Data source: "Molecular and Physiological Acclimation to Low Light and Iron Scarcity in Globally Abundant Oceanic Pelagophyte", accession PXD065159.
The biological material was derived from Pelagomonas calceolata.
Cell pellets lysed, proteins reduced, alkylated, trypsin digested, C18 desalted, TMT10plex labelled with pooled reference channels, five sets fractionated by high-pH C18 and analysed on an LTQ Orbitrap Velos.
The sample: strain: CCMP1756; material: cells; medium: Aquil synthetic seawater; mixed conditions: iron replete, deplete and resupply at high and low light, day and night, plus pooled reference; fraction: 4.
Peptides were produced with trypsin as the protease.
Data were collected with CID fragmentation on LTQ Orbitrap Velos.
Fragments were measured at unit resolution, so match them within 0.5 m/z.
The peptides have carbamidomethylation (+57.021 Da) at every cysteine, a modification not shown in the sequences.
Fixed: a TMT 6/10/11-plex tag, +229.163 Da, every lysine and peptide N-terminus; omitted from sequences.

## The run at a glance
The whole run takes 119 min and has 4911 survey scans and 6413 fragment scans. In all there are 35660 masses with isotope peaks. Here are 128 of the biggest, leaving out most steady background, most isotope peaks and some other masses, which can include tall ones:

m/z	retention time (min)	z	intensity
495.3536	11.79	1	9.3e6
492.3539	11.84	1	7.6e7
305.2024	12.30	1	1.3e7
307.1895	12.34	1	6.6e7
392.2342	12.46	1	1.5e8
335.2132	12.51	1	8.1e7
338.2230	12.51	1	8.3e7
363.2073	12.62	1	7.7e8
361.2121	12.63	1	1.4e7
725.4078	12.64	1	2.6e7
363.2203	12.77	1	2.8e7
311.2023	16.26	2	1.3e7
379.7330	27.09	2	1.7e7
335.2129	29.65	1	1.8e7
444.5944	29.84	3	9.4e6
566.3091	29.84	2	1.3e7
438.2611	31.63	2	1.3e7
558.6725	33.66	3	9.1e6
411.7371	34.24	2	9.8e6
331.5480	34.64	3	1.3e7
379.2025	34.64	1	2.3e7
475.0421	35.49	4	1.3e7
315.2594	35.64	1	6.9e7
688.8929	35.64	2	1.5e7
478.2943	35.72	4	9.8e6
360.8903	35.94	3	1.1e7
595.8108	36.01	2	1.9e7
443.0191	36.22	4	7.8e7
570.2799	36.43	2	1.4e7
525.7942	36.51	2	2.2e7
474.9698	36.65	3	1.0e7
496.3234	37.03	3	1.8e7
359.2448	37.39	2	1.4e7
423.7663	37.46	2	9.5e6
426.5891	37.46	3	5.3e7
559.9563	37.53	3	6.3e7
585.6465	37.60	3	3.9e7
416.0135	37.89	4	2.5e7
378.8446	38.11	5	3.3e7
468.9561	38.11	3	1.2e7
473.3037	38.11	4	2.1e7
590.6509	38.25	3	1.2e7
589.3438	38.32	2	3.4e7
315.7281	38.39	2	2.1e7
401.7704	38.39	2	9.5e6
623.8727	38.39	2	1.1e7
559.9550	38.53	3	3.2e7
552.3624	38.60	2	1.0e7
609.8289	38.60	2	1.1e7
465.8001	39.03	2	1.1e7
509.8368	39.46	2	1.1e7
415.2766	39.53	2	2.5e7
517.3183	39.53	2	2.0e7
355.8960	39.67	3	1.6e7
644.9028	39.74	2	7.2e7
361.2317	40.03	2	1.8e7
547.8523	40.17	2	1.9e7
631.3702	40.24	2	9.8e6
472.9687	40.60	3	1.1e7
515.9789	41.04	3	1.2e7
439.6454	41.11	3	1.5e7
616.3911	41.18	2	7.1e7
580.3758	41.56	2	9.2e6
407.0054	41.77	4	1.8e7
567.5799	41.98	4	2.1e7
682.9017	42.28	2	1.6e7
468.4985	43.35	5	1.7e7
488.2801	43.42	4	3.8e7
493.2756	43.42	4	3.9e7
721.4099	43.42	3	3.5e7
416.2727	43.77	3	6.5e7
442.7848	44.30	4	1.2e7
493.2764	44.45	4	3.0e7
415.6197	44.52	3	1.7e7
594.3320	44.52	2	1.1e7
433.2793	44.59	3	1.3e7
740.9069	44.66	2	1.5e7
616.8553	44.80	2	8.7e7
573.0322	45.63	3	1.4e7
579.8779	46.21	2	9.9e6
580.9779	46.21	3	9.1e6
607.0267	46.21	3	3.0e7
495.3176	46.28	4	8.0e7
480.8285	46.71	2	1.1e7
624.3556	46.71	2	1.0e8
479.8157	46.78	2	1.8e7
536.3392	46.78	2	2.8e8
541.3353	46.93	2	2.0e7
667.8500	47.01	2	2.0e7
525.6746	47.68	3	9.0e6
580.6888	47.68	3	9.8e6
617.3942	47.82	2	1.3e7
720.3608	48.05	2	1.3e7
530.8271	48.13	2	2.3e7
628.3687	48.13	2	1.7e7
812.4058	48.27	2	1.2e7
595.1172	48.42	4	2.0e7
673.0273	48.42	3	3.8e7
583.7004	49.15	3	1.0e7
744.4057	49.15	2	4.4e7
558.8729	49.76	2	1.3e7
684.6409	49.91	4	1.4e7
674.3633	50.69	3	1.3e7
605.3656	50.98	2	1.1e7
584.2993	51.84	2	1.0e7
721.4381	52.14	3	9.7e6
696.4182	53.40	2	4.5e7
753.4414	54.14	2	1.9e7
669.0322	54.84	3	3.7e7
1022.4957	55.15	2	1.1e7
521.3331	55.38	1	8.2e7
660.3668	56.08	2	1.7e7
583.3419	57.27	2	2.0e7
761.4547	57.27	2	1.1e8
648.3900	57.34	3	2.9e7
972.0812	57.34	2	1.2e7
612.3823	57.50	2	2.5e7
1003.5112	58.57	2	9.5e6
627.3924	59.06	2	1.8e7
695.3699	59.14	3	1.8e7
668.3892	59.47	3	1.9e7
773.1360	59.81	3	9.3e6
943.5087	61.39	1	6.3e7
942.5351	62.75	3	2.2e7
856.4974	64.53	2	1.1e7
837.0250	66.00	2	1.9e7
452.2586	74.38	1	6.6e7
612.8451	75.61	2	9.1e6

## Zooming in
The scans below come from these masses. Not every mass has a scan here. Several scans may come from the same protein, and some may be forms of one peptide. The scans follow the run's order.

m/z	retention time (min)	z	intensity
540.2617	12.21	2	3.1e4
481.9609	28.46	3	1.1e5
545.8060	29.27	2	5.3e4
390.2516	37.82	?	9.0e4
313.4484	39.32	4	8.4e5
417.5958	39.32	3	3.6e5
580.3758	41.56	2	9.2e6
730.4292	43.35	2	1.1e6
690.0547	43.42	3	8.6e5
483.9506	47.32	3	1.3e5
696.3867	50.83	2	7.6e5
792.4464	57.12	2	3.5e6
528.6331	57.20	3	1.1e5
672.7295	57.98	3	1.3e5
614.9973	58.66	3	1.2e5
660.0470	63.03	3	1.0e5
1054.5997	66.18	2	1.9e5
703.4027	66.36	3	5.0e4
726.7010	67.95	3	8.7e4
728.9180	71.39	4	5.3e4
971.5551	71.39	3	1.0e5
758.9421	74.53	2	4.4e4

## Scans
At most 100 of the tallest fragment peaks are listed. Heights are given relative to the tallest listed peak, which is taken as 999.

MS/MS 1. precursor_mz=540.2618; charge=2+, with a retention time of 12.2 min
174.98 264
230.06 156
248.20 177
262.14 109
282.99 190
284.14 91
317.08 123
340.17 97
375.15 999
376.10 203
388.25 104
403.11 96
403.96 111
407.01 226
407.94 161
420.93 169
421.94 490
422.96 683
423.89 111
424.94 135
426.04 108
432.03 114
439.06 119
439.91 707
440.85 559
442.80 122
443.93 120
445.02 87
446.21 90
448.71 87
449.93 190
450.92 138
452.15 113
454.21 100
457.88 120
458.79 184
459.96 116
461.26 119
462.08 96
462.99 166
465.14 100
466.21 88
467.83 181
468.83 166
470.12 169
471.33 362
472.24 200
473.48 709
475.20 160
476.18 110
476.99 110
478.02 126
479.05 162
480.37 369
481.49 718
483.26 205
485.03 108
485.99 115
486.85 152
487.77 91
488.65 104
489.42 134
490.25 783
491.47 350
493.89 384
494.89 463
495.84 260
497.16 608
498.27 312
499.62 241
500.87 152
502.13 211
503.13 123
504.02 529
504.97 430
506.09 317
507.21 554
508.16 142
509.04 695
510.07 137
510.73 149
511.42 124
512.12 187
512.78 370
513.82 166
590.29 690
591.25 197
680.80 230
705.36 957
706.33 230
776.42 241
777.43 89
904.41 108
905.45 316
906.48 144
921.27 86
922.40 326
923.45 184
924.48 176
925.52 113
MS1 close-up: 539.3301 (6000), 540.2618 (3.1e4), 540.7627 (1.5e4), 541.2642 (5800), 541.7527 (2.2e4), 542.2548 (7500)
Matched peaks: 375.15 -> y3, 490.25 -> y4, 388.25 -> b2, 475.20 -> b3, 590.29 -> b4, 705.36 -> b5, 776.42 -> b6, 905.45 -> b7, 376.10 -> y3 isotope, 591.25 -> b4 isotope, 706.33 -> b5 isotope, 777.43 -> b6 isotope, 906.48 -> b7 isotope
Match: SASDDAER
Probability correct: 99%
Protein: Cullin family profile domain-containing protein (PECAL_3P08500, A0A8J2SP16)

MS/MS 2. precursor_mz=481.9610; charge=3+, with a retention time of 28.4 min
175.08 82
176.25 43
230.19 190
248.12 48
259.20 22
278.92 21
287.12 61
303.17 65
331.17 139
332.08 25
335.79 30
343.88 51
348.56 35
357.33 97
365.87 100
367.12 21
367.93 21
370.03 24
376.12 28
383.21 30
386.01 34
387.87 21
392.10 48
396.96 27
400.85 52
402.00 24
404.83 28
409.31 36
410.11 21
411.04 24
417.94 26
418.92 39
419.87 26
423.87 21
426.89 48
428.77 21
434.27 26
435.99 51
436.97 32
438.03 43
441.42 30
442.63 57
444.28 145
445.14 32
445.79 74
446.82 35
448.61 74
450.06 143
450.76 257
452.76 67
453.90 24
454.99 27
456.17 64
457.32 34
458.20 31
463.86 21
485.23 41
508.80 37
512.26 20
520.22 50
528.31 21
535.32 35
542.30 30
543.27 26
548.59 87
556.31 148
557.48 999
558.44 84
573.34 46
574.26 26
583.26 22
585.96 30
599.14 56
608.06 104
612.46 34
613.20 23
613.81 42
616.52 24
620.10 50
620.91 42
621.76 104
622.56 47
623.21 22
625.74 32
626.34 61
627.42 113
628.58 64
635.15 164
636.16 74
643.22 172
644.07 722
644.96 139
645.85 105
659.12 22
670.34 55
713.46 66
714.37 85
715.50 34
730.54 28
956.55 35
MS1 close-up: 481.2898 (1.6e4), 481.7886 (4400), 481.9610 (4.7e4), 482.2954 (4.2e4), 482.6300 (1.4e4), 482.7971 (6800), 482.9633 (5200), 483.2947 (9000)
Matched peaks: 175.08 -> y1, 730.54 -> y4, 557.48 -> y9++, 331.17 -> b1, 485.23 -> b3, 556.31 -> b4, 627.42 -> b5, 714.37 -> b6, 303.17 -> a1, 365.87 -> y4++ or y9-H2O+++, 715.50 -> b6 isotope
Match: TPGAASPTKR
Probability correct: 98%
Protein: inosine/xanthosine triphosphatase (PECAL_4P20010, A0A8J2SUX5)

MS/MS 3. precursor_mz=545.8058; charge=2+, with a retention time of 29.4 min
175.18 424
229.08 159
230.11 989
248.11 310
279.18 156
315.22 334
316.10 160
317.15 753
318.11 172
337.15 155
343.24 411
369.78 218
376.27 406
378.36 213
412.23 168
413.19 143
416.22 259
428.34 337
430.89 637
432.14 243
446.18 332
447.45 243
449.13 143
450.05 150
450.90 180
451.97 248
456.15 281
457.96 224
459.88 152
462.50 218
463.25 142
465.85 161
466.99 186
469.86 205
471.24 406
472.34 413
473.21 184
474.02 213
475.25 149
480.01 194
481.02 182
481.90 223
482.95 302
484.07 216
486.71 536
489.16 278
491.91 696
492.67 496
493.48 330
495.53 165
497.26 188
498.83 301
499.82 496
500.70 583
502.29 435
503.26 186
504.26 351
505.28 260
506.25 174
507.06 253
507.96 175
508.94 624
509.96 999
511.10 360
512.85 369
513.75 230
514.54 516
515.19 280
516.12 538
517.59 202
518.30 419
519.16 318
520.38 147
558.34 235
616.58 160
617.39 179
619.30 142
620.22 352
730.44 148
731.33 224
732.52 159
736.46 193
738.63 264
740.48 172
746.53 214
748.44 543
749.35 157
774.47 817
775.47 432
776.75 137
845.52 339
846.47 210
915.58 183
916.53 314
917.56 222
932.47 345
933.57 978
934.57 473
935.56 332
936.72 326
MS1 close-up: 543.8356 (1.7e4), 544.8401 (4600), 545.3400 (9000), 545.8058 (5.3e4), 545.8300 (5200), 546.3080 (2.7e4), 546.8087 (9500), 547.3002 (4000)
Matched peaks: 175.18 -> y1, 317.15 -> y3, 446.18 -> y4, 620.22 -> y6, 748.44 -> y7, 343.24 -> b1, 471.24 -> b2, 558.34 -> b3, 774.47 -> b5, 845.52 -> b6, 916.53 -> b7, 315.22 -> a1, 749.35 -> y7 isotope, 775.47 -> b5 isotope, 846.47 -> b6 isotope, 917.56 -> b7 isotope
Match: IQSSEAAR
Probability correct: 99%
Protein: Intraflagellar transport protein 74 homolog (PECAL_4P08670, A0A8J2SUY1)

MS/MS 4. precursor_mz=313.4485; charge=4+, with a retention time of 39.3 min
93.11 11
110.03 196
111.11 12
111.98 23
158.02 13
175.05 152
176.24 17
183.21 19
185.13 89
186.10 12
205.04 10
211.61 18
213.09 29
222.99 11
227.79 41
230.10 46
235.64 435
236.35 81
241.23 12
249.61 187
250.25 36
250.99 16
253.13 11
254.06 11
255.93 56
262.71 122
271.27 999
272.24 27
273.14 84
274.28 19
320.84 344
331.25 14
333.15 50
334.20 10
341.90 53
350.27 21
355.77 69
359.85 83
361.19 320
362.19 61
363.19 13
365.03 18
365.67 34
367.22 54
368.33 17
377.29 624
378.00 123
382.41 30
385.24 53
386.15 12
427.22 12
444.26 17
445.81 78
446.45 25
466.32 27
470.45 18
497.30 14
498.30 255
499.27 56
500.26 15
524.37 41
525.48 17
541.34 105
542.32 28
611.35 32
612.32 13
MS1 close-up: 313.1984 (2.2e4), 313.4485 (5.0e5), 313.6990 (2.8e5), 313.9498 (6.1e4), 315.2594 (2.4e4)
Matched peaks: 175.05 -> y1, 541.34 -> y4, 271.27 -> y4++, 320.84 -> y5++, 377.29 -> y6++, 445.81 -> y7++, 361.19 -> b1, 498.30 -> b2, 249.61 -> b2++, 611.35 -> b3, 355.77 -> b4++, 359.85 -> b7+++, 333.15 -> a1, 110.03 -> imm(H), 362.19 -> b1 isotope, 499.27 -> b2 isotope, 542.32 -> y4 isotope, 612.32 -> b3 isotope
Match: MHLVPIRR
Probability correct: 99%
Protein: 40S ribosomal protein S2 (PECAL_6P01960, A0A8J2T0C2)

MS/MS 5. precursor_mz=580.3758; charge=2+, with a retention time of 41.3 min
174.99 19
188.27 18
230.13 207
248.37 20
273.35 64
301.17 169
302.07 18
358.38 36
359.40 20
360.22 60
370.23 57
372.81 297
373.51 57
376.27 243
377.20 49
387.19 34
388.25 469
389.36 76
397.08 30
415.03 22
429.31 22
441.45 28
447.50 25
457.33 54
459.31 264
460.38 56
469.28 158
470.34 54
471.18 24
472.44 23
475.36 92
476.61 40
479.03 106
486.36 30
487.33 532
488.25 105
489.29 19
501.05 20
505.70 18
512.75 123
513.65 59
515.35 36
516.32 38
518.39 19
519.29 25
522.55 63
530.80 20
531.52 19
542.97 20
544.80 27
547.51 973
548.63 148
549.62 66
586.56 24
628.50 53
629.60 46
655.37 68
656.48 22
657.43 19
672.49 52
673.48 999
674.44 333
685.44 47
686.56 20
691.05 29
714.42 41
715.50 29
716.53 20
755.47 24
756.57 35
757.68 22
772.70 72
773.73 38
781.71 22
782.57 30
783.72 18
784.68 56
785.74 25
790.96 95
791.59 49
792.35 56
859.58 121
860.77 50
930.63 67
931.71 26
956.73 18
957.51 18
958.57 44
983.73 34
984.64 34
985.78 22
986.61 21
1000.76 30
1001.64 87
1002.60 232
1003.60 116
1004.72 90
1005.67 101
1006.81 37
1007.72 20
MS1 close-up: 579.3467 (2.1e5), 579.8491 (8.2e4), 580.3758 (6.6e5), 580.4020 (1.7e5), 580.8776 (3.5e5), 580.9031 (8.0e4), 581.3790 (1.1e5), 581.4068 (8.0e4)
Matched peaks: 376.27 -> y1, 475.36 -> y2, 673.48 -> y4, 859.58 -> y6, 301.17 -> b1, 388.25 -> b2, 487.33 -> b3, 685.44 -> b5, 457.33 -> y2-H2O, 755.47 -> y5-NH3, 370.23 -> b2-H2O, 469.28 -> b3-H2O, 360.22 -> a2, 459.31 -> a3, 377.20 -> y1 isotope, 389.36 -> b2 isotope, 488.25 -> b3 isotope, 674.44 -> y4 isotope, 686.56 -> b5 isotope, 860.77 -> y6 isotope
Match: ASVPTVK
Probability correct: 90%
Protein: Phosphoglycerate kinase (PCAL00307_LOCUS12617, A0A7S4E910)

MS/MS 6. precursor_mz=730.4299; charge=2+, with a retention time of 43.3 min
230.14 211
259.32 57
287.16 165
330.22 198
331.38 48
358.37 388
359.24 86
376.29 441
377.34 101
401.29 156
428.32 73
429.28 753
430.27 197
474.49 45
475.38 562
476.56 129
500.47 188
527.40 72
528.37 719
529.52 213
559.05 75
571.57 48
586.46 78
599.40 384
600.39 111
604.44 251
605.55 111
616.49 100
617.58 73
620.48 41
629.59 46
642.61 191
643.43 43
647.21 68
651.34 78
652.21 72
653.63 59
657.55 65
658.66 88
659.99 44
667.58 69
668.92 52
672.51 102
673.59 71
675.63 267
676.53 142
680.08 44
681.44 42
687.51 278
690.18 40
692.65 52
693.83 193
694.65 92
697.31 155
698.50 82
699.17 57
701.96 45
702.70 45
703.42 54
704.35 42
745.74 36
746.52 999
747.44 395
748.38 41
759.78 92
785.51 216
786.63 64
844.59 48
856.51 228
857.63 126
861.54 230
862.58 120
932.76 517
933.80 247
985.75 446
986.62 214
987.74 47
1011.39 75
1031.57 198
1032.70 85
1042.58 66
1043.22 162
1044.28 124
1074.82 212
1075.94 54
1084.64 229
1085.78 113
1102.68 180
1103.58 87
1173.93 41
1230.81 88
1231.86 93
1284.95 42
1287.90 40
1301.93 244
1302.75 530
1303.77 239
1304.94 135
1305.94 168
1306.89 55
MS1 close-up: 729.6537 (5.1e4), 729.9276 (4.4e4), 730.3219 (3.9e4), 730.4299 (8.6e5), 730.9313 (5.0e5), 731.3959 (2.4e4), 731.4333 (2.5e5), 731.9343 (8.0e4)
Matched peaks: 376.29 -> y1, 475.38 -> y2, 604.44 -> y3, 746.52 -> y5, 861.54 -> y6, 932.76 -> y7, 1031.57 -> y8, 1102.68 -> y9, 287.16 -> b1, 358.37 -> b2, 429.28 -> b3, 528.37 -> b4, 599.40 -> b5, 785.51 -> b7, 856.51 -> b8, 985.75 -> b9, 1084.64 -> b10, 586.46 -> y3-H2O, 657.55 -> y4-H2O, 844.59 -> y6-NH3, 259.32 -> a1, 330.22 -> a2, 401.29 -> a3, 500.47 -> a4, 359.24 -> b2 isotope, 377.34 -> y1 isotope, 430.27 -> b3 isotope, 476.56 -> y2 isotope, 529.52 -> b4 isotope, 600.39 -> b5 isotope, 605.55 -> y3 isotope, 747.44 -> y5 isotope, 786.63 -> b7 isotope, 857.63 -> b8 isotope, 862.58 -> y6 isotope, 933.80 -> y7 isotope, 986.62 -> b9 isotope, 1032.70 -> y8 isotope, 1085.78 -> b10 isotope, 1103.58 -> y9 isotope
Match: GAAVADAAEVK
Probability correct: 99%
Protein: Uncharacterized protein (PCAL00307_LOCUS15671, A0A7S4A0M7)

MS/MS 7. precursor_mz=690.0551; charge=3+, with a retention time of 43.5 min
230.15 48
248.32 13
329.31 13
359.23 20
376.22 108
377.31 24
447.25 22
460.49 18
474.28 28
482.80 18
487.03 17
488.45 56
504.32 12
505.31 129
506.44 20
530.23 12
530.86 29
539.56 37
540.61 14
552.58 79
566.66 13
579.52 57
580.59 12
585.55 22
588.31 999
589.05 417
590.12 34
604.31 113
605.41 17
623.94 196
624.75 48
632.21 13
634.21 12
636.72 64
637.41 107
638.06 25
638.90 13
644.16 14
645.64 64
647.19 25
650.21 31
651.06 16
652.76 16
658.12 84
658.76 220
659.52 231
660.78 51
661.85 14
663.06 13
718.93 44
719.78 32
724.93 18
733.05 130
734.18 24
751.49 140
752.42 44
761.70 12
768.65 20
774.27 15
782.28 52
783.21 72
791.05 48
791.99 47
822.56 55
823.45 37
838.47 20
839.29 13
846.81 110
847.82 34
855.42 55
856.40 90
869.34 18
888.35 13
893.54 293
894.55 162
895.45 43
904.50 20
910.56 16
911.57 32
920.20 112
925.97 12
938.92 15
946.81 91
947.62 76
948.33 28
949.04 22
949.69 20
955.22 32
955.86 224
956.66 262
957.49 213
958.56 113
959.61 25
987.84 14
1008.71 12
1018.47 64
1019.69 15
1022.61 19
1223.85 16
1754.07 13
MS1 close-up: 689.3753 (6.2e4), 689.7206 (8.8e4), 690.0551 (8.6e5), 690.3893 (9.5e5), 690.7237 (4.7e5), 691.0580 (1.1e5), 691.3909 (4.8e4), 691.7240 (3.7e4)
Matched peaks: 376.22 -> y1, 505.31 -> y2, 604.31 -> y3, 751.49 -> y4, 822.56 -> y5, 893.54 -> y6, 447.25 -> y6++, 791.05 -> y10++, 855.42 -> y11++, 946.81 -> b4, 530.86 -> b5++, 588.31 -> b6++, 623.94 -> b7++, 659.52 -> b8++, 733.05 -> b9++, 846.81 -> b11++ or y11-H2O++, 377.31 -> y1 isotope, 506.44 -> y2 isotope, 605.41 -> y3 isotope, 752.42 -> y4 isotope, 823.45 -> y5 isotope, 894.55 -> y6 isotope
Match: EETKNDAAFVEK
Probability correct: 99%
Protein: Phosphoglycerate kinase (PCAL00307_LOCUS12617, A0A7S4E910)

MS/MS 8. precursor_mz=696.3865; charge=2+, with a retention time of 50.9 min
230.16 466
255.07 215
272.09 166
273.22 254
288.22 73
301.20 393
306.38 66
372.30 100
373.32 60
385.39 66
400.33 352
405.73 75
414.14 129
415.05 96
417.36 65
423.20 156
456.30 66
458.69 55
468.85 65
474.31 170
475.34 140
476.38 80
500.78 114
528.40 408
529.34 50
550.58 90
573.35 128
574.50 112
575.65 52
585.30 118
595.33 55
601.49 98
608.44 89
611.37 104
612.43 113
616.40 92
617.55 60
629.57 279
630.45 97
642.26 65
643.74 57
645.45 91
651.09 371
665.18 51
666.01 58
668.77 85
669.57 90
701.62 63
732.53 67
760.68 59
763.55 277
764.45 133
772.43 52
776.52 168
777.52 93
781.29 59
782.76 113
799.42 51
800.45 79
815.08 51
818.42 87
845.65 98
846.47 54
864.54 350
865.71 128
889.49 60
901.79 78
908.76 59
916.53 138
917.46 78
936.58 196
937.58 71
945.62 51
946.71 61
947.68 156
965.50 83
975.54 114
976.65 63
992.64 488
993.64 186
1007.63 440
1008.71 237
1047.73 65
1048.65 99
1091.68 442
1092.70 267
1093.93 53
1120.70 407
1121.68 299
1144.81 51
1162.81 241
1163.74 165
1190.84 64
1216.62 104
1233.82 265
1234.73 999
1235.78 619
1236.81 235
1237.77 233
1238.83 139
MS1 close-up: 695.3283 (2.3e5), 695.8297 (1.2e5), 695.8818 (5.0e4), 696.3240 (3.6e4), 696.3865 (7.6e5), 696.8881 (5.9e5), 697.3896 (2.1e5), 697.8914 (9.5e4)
Matched peaks: 385.39 -> y3, 456.30 -> y4, 616.40 -> y5, 763.55 -> y6, 864.54 -> y7, 992.64 -> y8, 1091.68 -> y9, 301.20 -> b1, 400.33 -> b2, 528.40 -> b3, 629.57 -> b4, 776.52 -> b5, 936.58 -> b6, 1007.63 -> b7, 1120.70 -> b8, 975.54 -> y8-NH3, 611.37 -> b4-H2O, 612.43 -> b4-NH3, 273.22 -> a1, 372.30 -> a2, 601.49 -> a4, 529.34 -> b3 isotope, 630.45 -> b4 isotope, 764.45 -> y6 isotope, 777.52 -> b5 isotope, 865.71 -> y7 isotope, 937.58 -> b6 isotope, 976.65 -> y8-NH3 isotope, 993.64 -> y8 isotope, 1008.71 -> b7 isotope, 1092.70 -> y9 isotope, 1121.68 -> b8 isotope
Match: AVQTFCALPR
Probability correct: 99%
Protein: W2 domain-containing protein (PCAL00307_LOCUS4364, A0A7S4E4E7)

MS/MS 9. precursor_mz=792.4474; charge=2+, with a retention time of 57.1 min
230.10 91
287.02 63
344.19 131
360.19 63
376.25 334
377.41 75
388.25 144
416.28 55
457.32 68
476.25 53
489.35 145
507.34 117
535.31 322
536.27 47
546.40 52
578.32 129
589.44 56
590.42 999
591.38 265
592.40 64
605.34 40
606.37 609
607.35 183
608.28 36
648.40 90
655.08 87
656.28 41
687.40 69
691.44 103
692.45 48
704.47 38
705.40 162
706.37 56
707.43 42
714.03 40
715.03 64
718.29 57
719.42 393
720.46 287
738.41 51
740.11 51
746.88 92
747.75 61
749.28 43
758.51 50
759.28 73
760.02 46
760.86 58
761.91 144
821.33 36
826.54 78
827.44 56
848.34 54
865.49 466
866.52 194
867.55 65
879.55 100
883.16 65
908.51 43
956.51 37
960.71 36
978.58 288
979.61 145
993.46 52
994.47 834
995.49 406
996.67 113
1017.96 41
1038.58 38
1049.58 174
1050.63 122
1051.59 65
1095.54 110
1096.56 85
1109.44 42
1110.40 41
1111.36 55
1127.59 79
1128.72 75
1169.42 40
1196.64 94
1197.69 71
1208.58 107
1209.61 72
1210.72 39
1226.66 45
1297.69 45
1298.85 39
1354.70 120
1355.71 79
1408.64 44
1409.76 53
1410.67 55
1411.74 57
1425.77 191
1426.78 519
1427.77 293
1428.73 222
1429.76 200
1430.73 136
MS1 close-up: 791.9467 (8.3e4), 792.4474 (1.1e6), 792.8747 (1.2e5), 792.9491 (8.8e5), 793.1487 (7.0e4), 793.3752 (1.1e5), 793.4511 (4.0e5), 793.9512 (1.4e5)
Matched peaks: 376.25 -> y1, 489.35 -> y2, 590.42 -> y3, 705.40 -> y4, 865.49 -> y5, 978.58 -> y6, 1049.58 -> y7, 1196.64 -> y8, 1297.69 -> y9, 388.25 -> b2, 535.31 -> b3, 606.37 -> b4, 719.42 -> b5, 879.55 -> b6, 994.47 -> b7, 1095.54 -> b8, 1208.58 -> b9, 687.40 -> y4-H2O, 848.34 -> y5-NH3, 360.19 -> a2, 507.34 -> a3, 578.32 -> a4, 691.44 -> a5, 377.41 -> y1 isotope, 536.27 -> b3 isotope, 591.38 -> y3 isotope, 607.35 -> b4 isotope, 706.37 -> y4 isotope, 866.52 -> y5 isotope, 979.61 -> y6 isotope, 995.49 -> b7 isotope, 1050.63 -> y7 isotope, 1096.56 -> b8 isotope, 1197.69 -> y8 isotope, 1209.61 -> b9 isotope, 1298.85 -> y9 isotope
Match: GTFAICDTLK
Probability correct: 99%
Protein: Phosphoglycerate kinase (PCAL00307_LOCUS12617, A0A7S4E910)

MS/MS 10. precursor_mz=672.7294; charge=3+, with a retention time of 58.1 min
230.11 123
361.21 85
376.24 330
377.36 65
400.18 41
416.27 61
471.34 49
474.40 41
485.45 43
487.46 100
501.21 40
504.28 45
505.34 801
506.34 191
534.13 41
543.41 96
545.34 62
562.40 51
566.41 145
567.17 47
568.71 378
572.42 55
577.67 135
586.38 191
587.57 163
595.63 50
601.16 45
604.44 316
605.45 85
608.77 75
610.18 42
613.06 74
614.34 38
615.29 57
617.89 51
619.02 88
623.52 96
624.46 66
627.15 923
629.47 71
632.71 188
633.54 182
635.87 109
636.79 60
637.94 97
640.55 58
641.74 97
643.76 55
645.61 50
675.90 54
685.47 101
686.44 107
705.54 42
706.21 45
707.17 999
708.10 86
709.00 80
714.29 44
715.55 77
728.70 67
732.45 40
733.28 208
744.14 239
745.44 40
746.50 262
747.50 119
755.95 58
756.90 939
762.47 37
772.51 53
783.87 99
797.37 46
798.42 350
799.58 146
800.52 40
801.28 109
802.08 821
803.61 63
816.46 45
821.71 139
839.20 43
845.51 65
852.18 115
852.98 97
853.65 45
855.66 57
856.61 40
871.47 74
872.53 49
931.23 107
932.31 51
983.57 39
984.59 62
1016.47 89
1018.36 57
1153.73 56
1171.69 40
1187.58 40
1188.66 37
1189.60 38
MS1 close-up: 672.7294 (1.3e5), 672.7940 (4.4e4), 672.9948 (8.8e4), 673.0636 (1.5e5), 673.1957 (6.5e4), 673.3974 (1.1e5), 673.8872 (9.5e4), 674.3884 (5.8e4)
Matched peaks: 376.24 -> y1, 505.34 -> y2, 604.44 -> y3, 746.50 -> y5, 845.51 -> y6, 471.34 -> b3, 572.42 -> b4, 685.47 -> b5, 798.42 -> b6, 855.66 -> b7, 1171.69 -> b11, 635.87 -> b12++, 707.17 -> b14++, 756.90 -> b15++, 627.15 -> b12-H2O++, 586.38 -> b11++ or y3-H2O, 377.36 -> y1 isotope, 506.34 -> y2 isotope, 605.45 -> y3 isotope, 747.50 -> y5 isotope, 799.58 -> b6 isotope, 856.61 -> b7 isotope
Match: GAITIIGGGDSVAAVEK
Probability correct: 99%
Protein: Phosphoglycerate kinase (PCAL00307_LOCUS12617, A0A7S4E910)

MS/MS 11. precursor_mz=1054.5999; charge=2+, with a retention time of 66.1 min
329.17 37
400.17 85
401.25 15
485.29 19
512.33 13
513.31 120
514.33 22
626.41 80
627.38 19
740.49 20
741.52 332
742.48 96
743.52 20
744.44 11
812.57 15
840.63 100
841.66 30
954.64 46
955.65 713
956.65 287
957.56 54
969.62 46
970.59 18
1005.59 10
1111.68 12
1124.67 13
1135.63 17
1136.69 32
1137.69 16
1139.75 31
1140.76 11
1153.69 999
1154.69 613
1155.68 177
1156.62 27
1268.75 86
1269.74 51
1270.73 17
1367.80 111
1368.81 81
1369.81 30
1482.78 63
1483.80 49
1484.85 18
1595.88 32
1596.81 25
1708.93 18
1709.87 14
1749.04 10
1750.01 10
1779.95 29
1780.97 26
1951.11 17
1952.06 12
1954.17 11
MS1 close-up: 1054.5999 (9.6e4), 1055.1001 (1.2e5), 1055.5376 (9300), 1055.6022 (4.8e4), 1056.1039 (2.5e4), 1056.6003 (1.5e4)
Matched peaks: 969.62 -> y9, 1153.69 -> y11, 1268.75 -> y12, 1367.80 -> y13, 1482.78 -> y14, 1595.88 -> y15, 1779.95 -> y17, 329.17 -> b1, 400.17 -> b2, 513.31 -> b3, 626.41 -> b4, 741.52 -> b5, 840.63 -> b6, 955.65 -> b7, 1139.75 -> b9, 1749.04 -> b15, 1135.63 -> y11-H2O, 1136.69 -> y11-NH3, 401.25 -> b2 isotope, 514.33 -> b3 isotope, 627.38 -> b4 isotope, 742.48 -> b5 isotope, 841.66 -> b6 isotope, 956.65 -> b7 isotope, 970.59 -> y9 isotope, 1137.69 -> y11-NH3 isotope, 1140.76 -> b9 isotope, 1154.69 -> y11 isotope, 1269.74 -> y12 isotope, 1368.81 -> y13 isotope, 1483.80 -> y14 isotope, 1596.81 -> y15 isotope, 1750.01 -> b15 isotope, 1780.97 -> y17 isotope
Match: VALLDVDPSPQSALLGQR
Probability correct: 99%
Protein: CSN8/PSMD8/EIF3K domain-containing protein (PECAL_6P02840, A0A8J2X384)

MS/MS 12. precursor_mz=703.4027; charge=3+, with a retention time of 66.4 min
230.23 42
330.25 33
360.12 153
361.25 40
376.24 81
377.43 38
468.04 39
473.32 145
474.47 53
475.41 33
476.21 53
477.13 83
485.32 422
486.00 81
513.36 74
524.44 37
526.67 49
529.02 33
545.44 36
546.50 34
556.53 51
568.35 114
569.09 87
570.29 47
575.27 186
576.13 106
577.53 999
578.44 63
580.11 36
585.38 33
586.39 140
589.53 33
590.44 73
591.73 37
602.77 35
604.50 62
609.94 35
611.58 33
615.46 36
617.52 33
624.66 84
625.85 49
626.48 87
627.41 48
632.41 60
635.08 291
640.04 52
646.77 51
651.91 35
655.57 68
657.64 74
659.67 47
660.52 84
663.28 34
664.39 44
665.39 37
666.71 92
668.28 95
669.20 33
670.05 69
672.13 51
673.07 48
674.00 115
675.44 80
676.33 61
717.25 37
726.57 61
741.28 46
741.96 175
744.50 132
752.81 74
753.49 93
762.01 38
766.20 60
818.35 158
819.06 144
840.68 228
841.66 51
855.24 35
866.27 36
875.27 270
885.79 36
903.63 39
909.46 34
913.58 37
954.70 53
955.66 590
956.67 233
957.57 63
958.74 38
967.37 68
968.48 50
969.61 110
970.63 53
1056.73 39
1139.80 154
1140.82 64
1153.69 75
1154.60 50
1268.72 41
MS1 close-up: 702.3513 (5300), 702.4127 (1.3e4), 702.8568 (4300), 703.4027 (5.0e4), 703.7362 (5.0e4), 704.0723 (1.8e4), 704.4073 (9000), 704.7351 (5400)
The same neutral mass as scan 11, at another charge and at about the same time. Shared peaks include scan 11's b3, b4, b6, b7, b9, y9, y11 and y12.
Matched peaks: 360.12 -> y3, 473.32 -> y4, 586.39 -> y5, 744.50 -> y7, 969.61 -> y9, 1056.73 -> y10, 529.02 -> y10++, 1153.69 -> y11, 577.53 -> y11++, 1268.72 -> y12, 635.08 -> y12++, 741.96 -> y14++, 513.36 -> b3, 626.48 -> b4, 840.68 -> b6, 955.66 -> b7, 1139.80 -> b9, 762.01 -> b13++, 818.35 -> b14++, 875.27 -> b15++, 675.44 -> y13-H2O++, 674.00 -> b11-H2O++, 485.32 -> y9++ or a3, 568.35 -> y11-H2O++ or y5-H2O, 361.25 -> y3 isotope, 474.47 -> y4 isotope, 627.41 -> b4 isotope, 841.66 -> b6 isotope, 956.67 -> b7 isotope, 970.63 -> y9 isotope, 1140.82 -> b9 isotope, 1154.60 -> y11 isotope
Match: VALLDVDPSPQSALLGQR
Probability correct: 99%
Protein: CSN8/PSMD8/EIF3K domain-containing protein (PECAL_6P02840, A0A8J2X384)

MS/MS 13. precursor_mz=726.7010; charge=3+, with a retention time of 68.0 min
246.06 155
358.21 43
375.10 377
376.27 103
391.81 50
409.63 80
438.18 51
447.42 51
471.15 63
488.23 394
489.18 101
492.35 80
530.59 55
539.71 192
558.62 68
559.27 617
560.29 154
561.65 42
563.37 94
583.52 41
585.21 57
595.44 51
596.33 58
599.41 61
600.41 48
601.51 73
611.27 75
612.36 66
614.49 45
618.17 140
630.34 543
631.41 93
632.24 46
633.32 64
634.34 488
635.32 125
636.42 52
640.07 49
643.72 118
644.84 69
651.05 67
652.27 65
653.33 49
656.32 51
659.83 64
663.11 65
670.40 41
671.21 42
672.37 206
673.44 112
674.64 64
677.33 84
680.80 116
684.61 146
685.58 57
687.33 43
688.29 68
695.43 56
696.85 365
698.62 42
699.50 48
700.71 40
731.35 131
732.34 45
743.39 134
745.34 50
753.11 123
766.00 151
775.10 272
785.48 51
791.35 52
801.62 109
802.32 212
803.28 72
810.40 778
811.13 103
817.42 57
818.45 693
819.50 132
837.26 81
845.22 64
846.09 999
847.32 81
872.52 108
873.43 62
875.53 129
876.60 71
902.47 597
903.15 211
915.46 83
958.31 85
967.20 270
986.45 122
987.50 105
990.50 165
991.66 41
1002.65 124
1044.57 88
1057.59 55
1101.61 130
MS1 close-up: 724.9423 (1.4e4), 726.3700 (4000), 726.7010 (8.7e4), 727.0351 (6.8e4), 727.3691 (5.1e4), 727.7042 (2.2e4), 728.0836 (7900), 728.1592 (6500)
Matched peaks: 246.06 -> y2, 375.10 -> y3, 488.23 -> y4, 559.27 -> y5, 630.34 -> y6, 743.39 -> y7, 872.52 -> y8, 987.50 -> y9, 1044.57 -> y10, 1101.61 -> y11, 680.80 -> y14++, 492.35 -> b2, 563.37 -> b3, 634.34 -> b4, 818.45 -> b6, 875.53 -> b7, 990.50 -> b8, 596.33 -> b11++, 775.10 -> b14++, 810.40 -> b15++, 846.09 -> b16++, 902.47 -> b17++, 967.20 -> b18++, 1002.65 -> b19++, 687.33 -> b5-H2O, 766.00 -> b14-H2O++, 677.33 -> a5, 376.27 -> y3 isotope, 489.18 -> y4 isotope, 560.29 -> y5 isotope, 631.41 -> y6 isotope, 635.32 -> b4 isotope, 819.50 -> b6 isotope, 873.43 -> y8 isotope, 876.60 -> b7 isotope, 991.66 -> b8 isotope
Match: DFAAALGDSGGDELAALEAR
Probability correct: 99%
Protein: Uncharacterized protein (PECAL_4P24010, A0A8J2SQS2)

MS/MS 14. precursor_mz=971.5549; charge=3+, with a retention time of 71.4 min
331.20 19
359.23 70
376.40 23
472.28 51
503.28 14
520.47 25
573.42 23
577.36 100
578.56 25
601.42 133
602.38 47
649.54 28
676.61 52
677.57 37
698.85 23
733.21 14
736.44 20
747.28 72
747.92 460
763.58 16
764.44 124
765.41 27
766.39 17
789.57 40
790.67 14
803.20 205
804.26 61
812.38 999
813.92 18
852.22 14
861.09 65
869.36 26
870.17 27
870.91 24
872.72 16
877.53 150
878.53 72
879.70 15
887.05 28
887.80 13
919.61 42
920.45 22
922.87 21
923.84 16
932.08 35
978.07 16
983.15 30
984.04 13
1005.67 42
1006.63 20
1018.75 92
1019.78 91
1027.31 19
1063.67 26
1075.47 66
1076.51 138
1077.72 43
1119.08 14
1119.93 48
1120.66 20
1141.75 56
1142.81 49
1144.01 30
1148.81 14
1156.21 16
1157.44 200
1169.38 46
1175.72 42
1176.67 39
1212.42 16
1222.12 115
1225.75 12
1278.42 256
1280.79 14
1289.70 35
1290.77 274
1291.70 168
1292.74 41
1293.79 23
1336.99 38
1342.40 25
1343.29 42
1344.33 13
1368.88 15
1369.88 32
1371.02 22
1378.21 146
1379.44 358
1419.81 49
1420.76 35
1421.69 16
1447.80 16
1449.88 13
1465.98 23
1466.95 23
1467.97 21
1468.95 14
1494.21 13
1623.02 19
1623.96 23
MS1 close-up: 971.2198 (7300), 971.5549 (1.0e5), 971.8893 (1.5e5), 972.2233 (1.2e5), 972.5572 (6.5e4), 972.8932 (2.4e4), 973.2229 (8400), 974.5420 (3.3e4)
Matched peaks: 376.40 -> y1, 520.47 -> y3, 577.36 -> y4, 789.57 -> y6, 1141.75 -> y10, 649.54 -> y11++, 747.92 -> y13++, 1623.02 -> y14, 812.38 -> y14++, 1018.75 -> y19++, 359.23 -> b1, 472.28 -> b2, 601.42 -> b3, 764.44 -> b4, 877.53 -> b5, 1005.67 -> b7, 1076.51 -> b8, 1175.72 -> b9, 1290.77 -> b10, 1419.81 -> b11, 803.20 -> y14-H2O++, 573.42 -> a3, 736.44 -> a4, 602.38 -> b3 isotope, 765.41 -> b4 isotope, 790.67 -> y6 isotope, 878.53 -> b5 isotope, 1006.63 -> b7 isotope, 1142.81 -> y10 isotope, 1176.67 -> b9 isotope, 1291.70 -> b10 isotope, 1420.76 -> b11 isotope, 1623.96 -> y14 isotope
Match: ELEYLAGAVDEPVRPLAAIVGGSK
Probability correct: 99%
Protein: Phosphoglycerate kinase (PCAL00307_LOCUS12617, A0A7S4E910)

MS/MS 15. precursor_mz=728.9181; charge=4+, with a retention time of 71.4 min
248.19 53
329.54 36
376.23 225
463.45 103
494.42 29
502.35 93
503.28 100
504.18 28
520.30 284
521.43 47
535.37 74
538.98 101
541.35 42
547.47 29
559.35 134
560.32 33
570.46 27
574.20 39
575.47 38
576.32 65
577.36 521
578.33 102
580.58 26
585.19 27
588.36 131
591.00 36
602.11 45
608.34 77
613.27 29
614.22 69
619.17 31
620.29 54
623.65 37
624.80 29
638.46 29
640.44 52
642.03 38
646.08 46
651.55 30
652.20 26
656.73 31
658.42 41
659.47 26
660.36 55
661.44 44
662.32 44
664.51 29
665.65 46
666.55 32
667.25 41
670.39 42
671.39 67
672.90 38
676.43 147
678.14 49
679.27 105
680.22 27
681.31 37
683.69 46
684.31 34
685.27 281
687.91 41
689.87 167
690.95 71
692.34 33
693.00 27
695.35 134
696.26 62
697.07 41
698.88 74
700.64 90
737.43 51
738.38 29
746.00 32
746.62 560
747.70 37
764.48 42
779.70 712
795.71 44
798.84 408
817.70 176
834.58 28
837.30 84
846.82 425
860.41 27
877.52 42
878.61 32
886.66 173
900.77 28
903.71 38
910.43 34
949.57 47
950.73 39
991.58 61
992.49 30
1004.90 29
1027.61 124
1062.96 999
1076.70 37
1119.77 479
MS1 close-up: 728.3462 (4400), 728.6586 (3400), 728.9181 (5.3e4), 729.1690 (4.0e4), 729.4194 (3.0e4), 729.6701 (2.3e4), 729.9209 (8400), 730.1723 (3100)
The same neutral mass as scan 14, in a different charge state and at about the same time. The peaks in common include that scan's b4, b5, y1, y3 and y4.
Matched peaks: 376.23 -> y1, 463.45 -> y2, 520.30 -> y3, 577.36 -> y4, 676.43 -> y5, 764.48 -> b4, 877.52 -> b5, 538.98 -> b8++, 588.36 -> b9++, 886.66 -> b14++, 991.58 -> b16++, 1062.96 -> b18++, 502.35 -> y3-H2O, 559.35 -> y4-H2O, 658.42 -> y5-H2O, 689.87 -> y12-H2O++, 503.28 -> y3-NH3 or b7++, 521.43 -> y3 isotope, 578.33 -> y4 isotope
Match: ELEYLAGAVDEPVRPLAAIVGGSK
Probability correct: 99%
Protein: Phosphoglycerate kinase (PCAL00307_LOCUS12617, A0A7S4E910)

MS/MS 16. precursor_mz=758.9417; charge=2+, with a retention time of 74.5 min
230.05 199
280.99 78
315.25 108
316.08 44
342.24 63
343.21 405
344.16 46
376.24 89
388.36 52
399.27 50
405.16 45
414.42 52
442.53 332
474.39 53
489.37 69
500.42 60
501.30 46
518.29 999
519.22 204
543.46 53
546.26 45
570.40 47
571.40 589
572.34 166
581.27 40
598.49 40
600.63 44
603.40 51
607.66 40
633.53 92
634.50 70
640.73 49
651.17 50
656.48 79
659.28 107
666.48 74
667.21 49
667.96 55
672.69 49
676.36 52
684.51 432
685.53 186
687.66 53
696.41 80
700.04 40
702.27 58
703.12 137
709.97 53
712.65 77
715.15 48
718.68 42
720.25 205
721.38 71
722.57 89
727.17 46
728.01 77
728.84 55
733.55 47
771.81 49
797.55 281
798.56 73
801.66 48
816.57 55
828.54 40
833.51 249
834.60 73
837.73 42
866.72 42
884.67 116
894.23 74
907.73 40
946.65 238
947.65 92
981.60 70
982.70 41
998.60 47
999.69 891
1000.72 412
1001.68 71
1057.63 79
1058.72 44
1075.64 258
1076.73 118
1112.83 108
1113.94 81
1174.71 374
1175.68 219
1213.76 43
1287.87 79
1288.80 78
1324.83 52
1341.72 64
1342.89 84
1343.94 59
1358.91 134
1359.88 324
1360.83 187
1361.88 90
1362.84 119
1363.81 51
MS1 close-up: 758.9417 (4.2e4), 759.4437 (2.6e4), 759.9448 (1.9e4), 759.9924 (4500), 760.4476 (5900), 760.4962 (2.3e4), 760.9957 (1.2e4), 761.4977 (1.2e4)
Matched peaks: 518.29 -> y4, 633.53 -> y5, 833.51 -> y7, 946.65 -> y8, 1075.64 -> y9, 1174.71 -> y10, 343.21 -> b1, 442.53 -> b2, 571.40 -> b3, 684.51 -> b4, 797.55 -> b5, 884.67 -> b6, 999.69 -> b7, 1112.83 -> b8, 1213.76 -> b9, 1342.89 -> b10, 816.57 -> y7-NH3, 1057.63 -> y9-H2O, 666.48 -> b4-H2O, 866.72 -> b6-H2O, 981.60 -> b7-H2O, 1324.83 -> b10-H2O, 315.25 -> a1, 414.42 -> a2, 543.46 -> a3, 656.48 -> a4, 519.22 -> y4 isotope, 572.34 -> b3 isotope, 685.53 -> b4 isotope, 798.56 -> b5 isotope, 834.60 -> y7 isotope, 947.65 -> y8 isotope, 982.70 -> b7-H2O isotope, 1000.72 -> b7 isotope, 1058.72 -> y9-H2O isotope, 1076.73 -> y9 isotope, 1113.94 -> b8 isotope, 1175.68 -> y10 isotope, 1343.94 -> b10 isotope
Match: LVELLSDITER
Probability correct: 99%
Protein: UAS domain-containing protein (PECAL_4P11480, A0A8J2X0R0)

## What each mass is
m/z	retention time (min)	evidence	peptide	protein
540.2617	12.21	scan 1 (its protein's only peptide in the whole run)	SASDDAER	Cullin family profile domain-containing protein (A0A8J2SP16) (rests on one peptide)
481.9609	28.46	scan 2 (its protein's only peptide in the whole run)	TPGAASPTKR	inosine/xanthosine triphosphatase (A0A8J2SUX5) (rests on one peptide)
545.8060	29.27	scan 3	IQSSEAAR	Intraflagellar transport protein 74 homolog (A0A8J2SUY1)
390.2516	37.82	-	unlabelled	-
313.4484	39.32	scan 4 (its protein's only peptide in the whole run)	MHLVPIRR	40S ribosomal protein S2 (A0A8J2T0C2) (rests on one peptide)
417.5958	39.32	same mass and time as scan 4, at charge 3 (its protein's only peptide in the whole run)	MHLVPIRR	40S ribosomal protein S2 (A0A8J2T0C2) (rests on one peptide)
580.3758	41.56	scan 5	ASVPTVK	Phosphoglycerate kinase (A0A7S4E910)
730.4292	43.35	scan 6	GAAVADAAEVK	Uncharacterized protein (A0A7S4A0M7)
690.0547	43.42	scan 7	EETKNDAAFVEK	Phosphoglycerate kinase (A0A7S4E910)
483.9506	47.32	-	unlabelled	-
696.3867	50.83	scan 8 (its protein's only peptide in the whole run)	AVQTFCALPR	W2 domain-containing protein (A0A7S4E4E7) (rests on one peptide)
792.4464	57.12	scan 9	GTFAICDTLK	Phosphoglycerate kinase (A0A7S4E910)
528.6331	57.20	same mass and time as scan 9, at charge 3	GTFAICDTLK	Phosphoglycerate kinase (A0A7S4E910)
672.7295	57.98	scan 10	GAITIIGGGDSVAAVEK	Phosphoglycerate kinase (A0A7S4E910)
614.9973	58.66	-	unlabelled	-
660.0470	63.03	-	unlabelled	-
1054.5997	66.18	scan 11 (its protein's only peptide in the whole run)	VALLDVDPSPQSALLGQR	CSN8/PSMD8/EIF3K domain-containing protein (A0A8J2X384) (rests on one peptide)
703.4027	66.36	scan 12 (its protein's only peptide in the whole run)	VALLDVDPSPQSALLGQR	CSN8/PSMD8/EIF3K domain-containing protein (A0A8J2X384) (rests on one peptide)
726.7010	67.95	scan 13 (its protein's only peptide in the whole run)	DFAAALGDSGGDELAALEAR	Uncharacterized protein (A0A8J2SQS2) (rests on one peptide)
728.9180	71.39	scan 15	ELEYLAGAVDEPVRPLAAIVGGSK	Phosphoglycerate kinase (A0A7S4E910)
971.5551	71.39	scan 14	ELEYLAGAVDEPVRPLAAIVGGSK	Phosphoglycerate kinase (A0A7S4E910)
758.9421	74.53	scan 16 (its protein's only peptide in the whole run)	LVELLSDITER	UAS domain-containing protein (A0A8J2X0R0) (rests on one peptide)

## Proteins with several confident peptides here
- Scans 5, 7, 9, 10, 14 and 15: 5 peptides of Phosphoglycerate kinase (PCAL00307_LOCUS12617, A0A7S4E910). These scans cover residues 72-78, 155-166, 208-231, 364-373 and 379-395 of its 430 residues.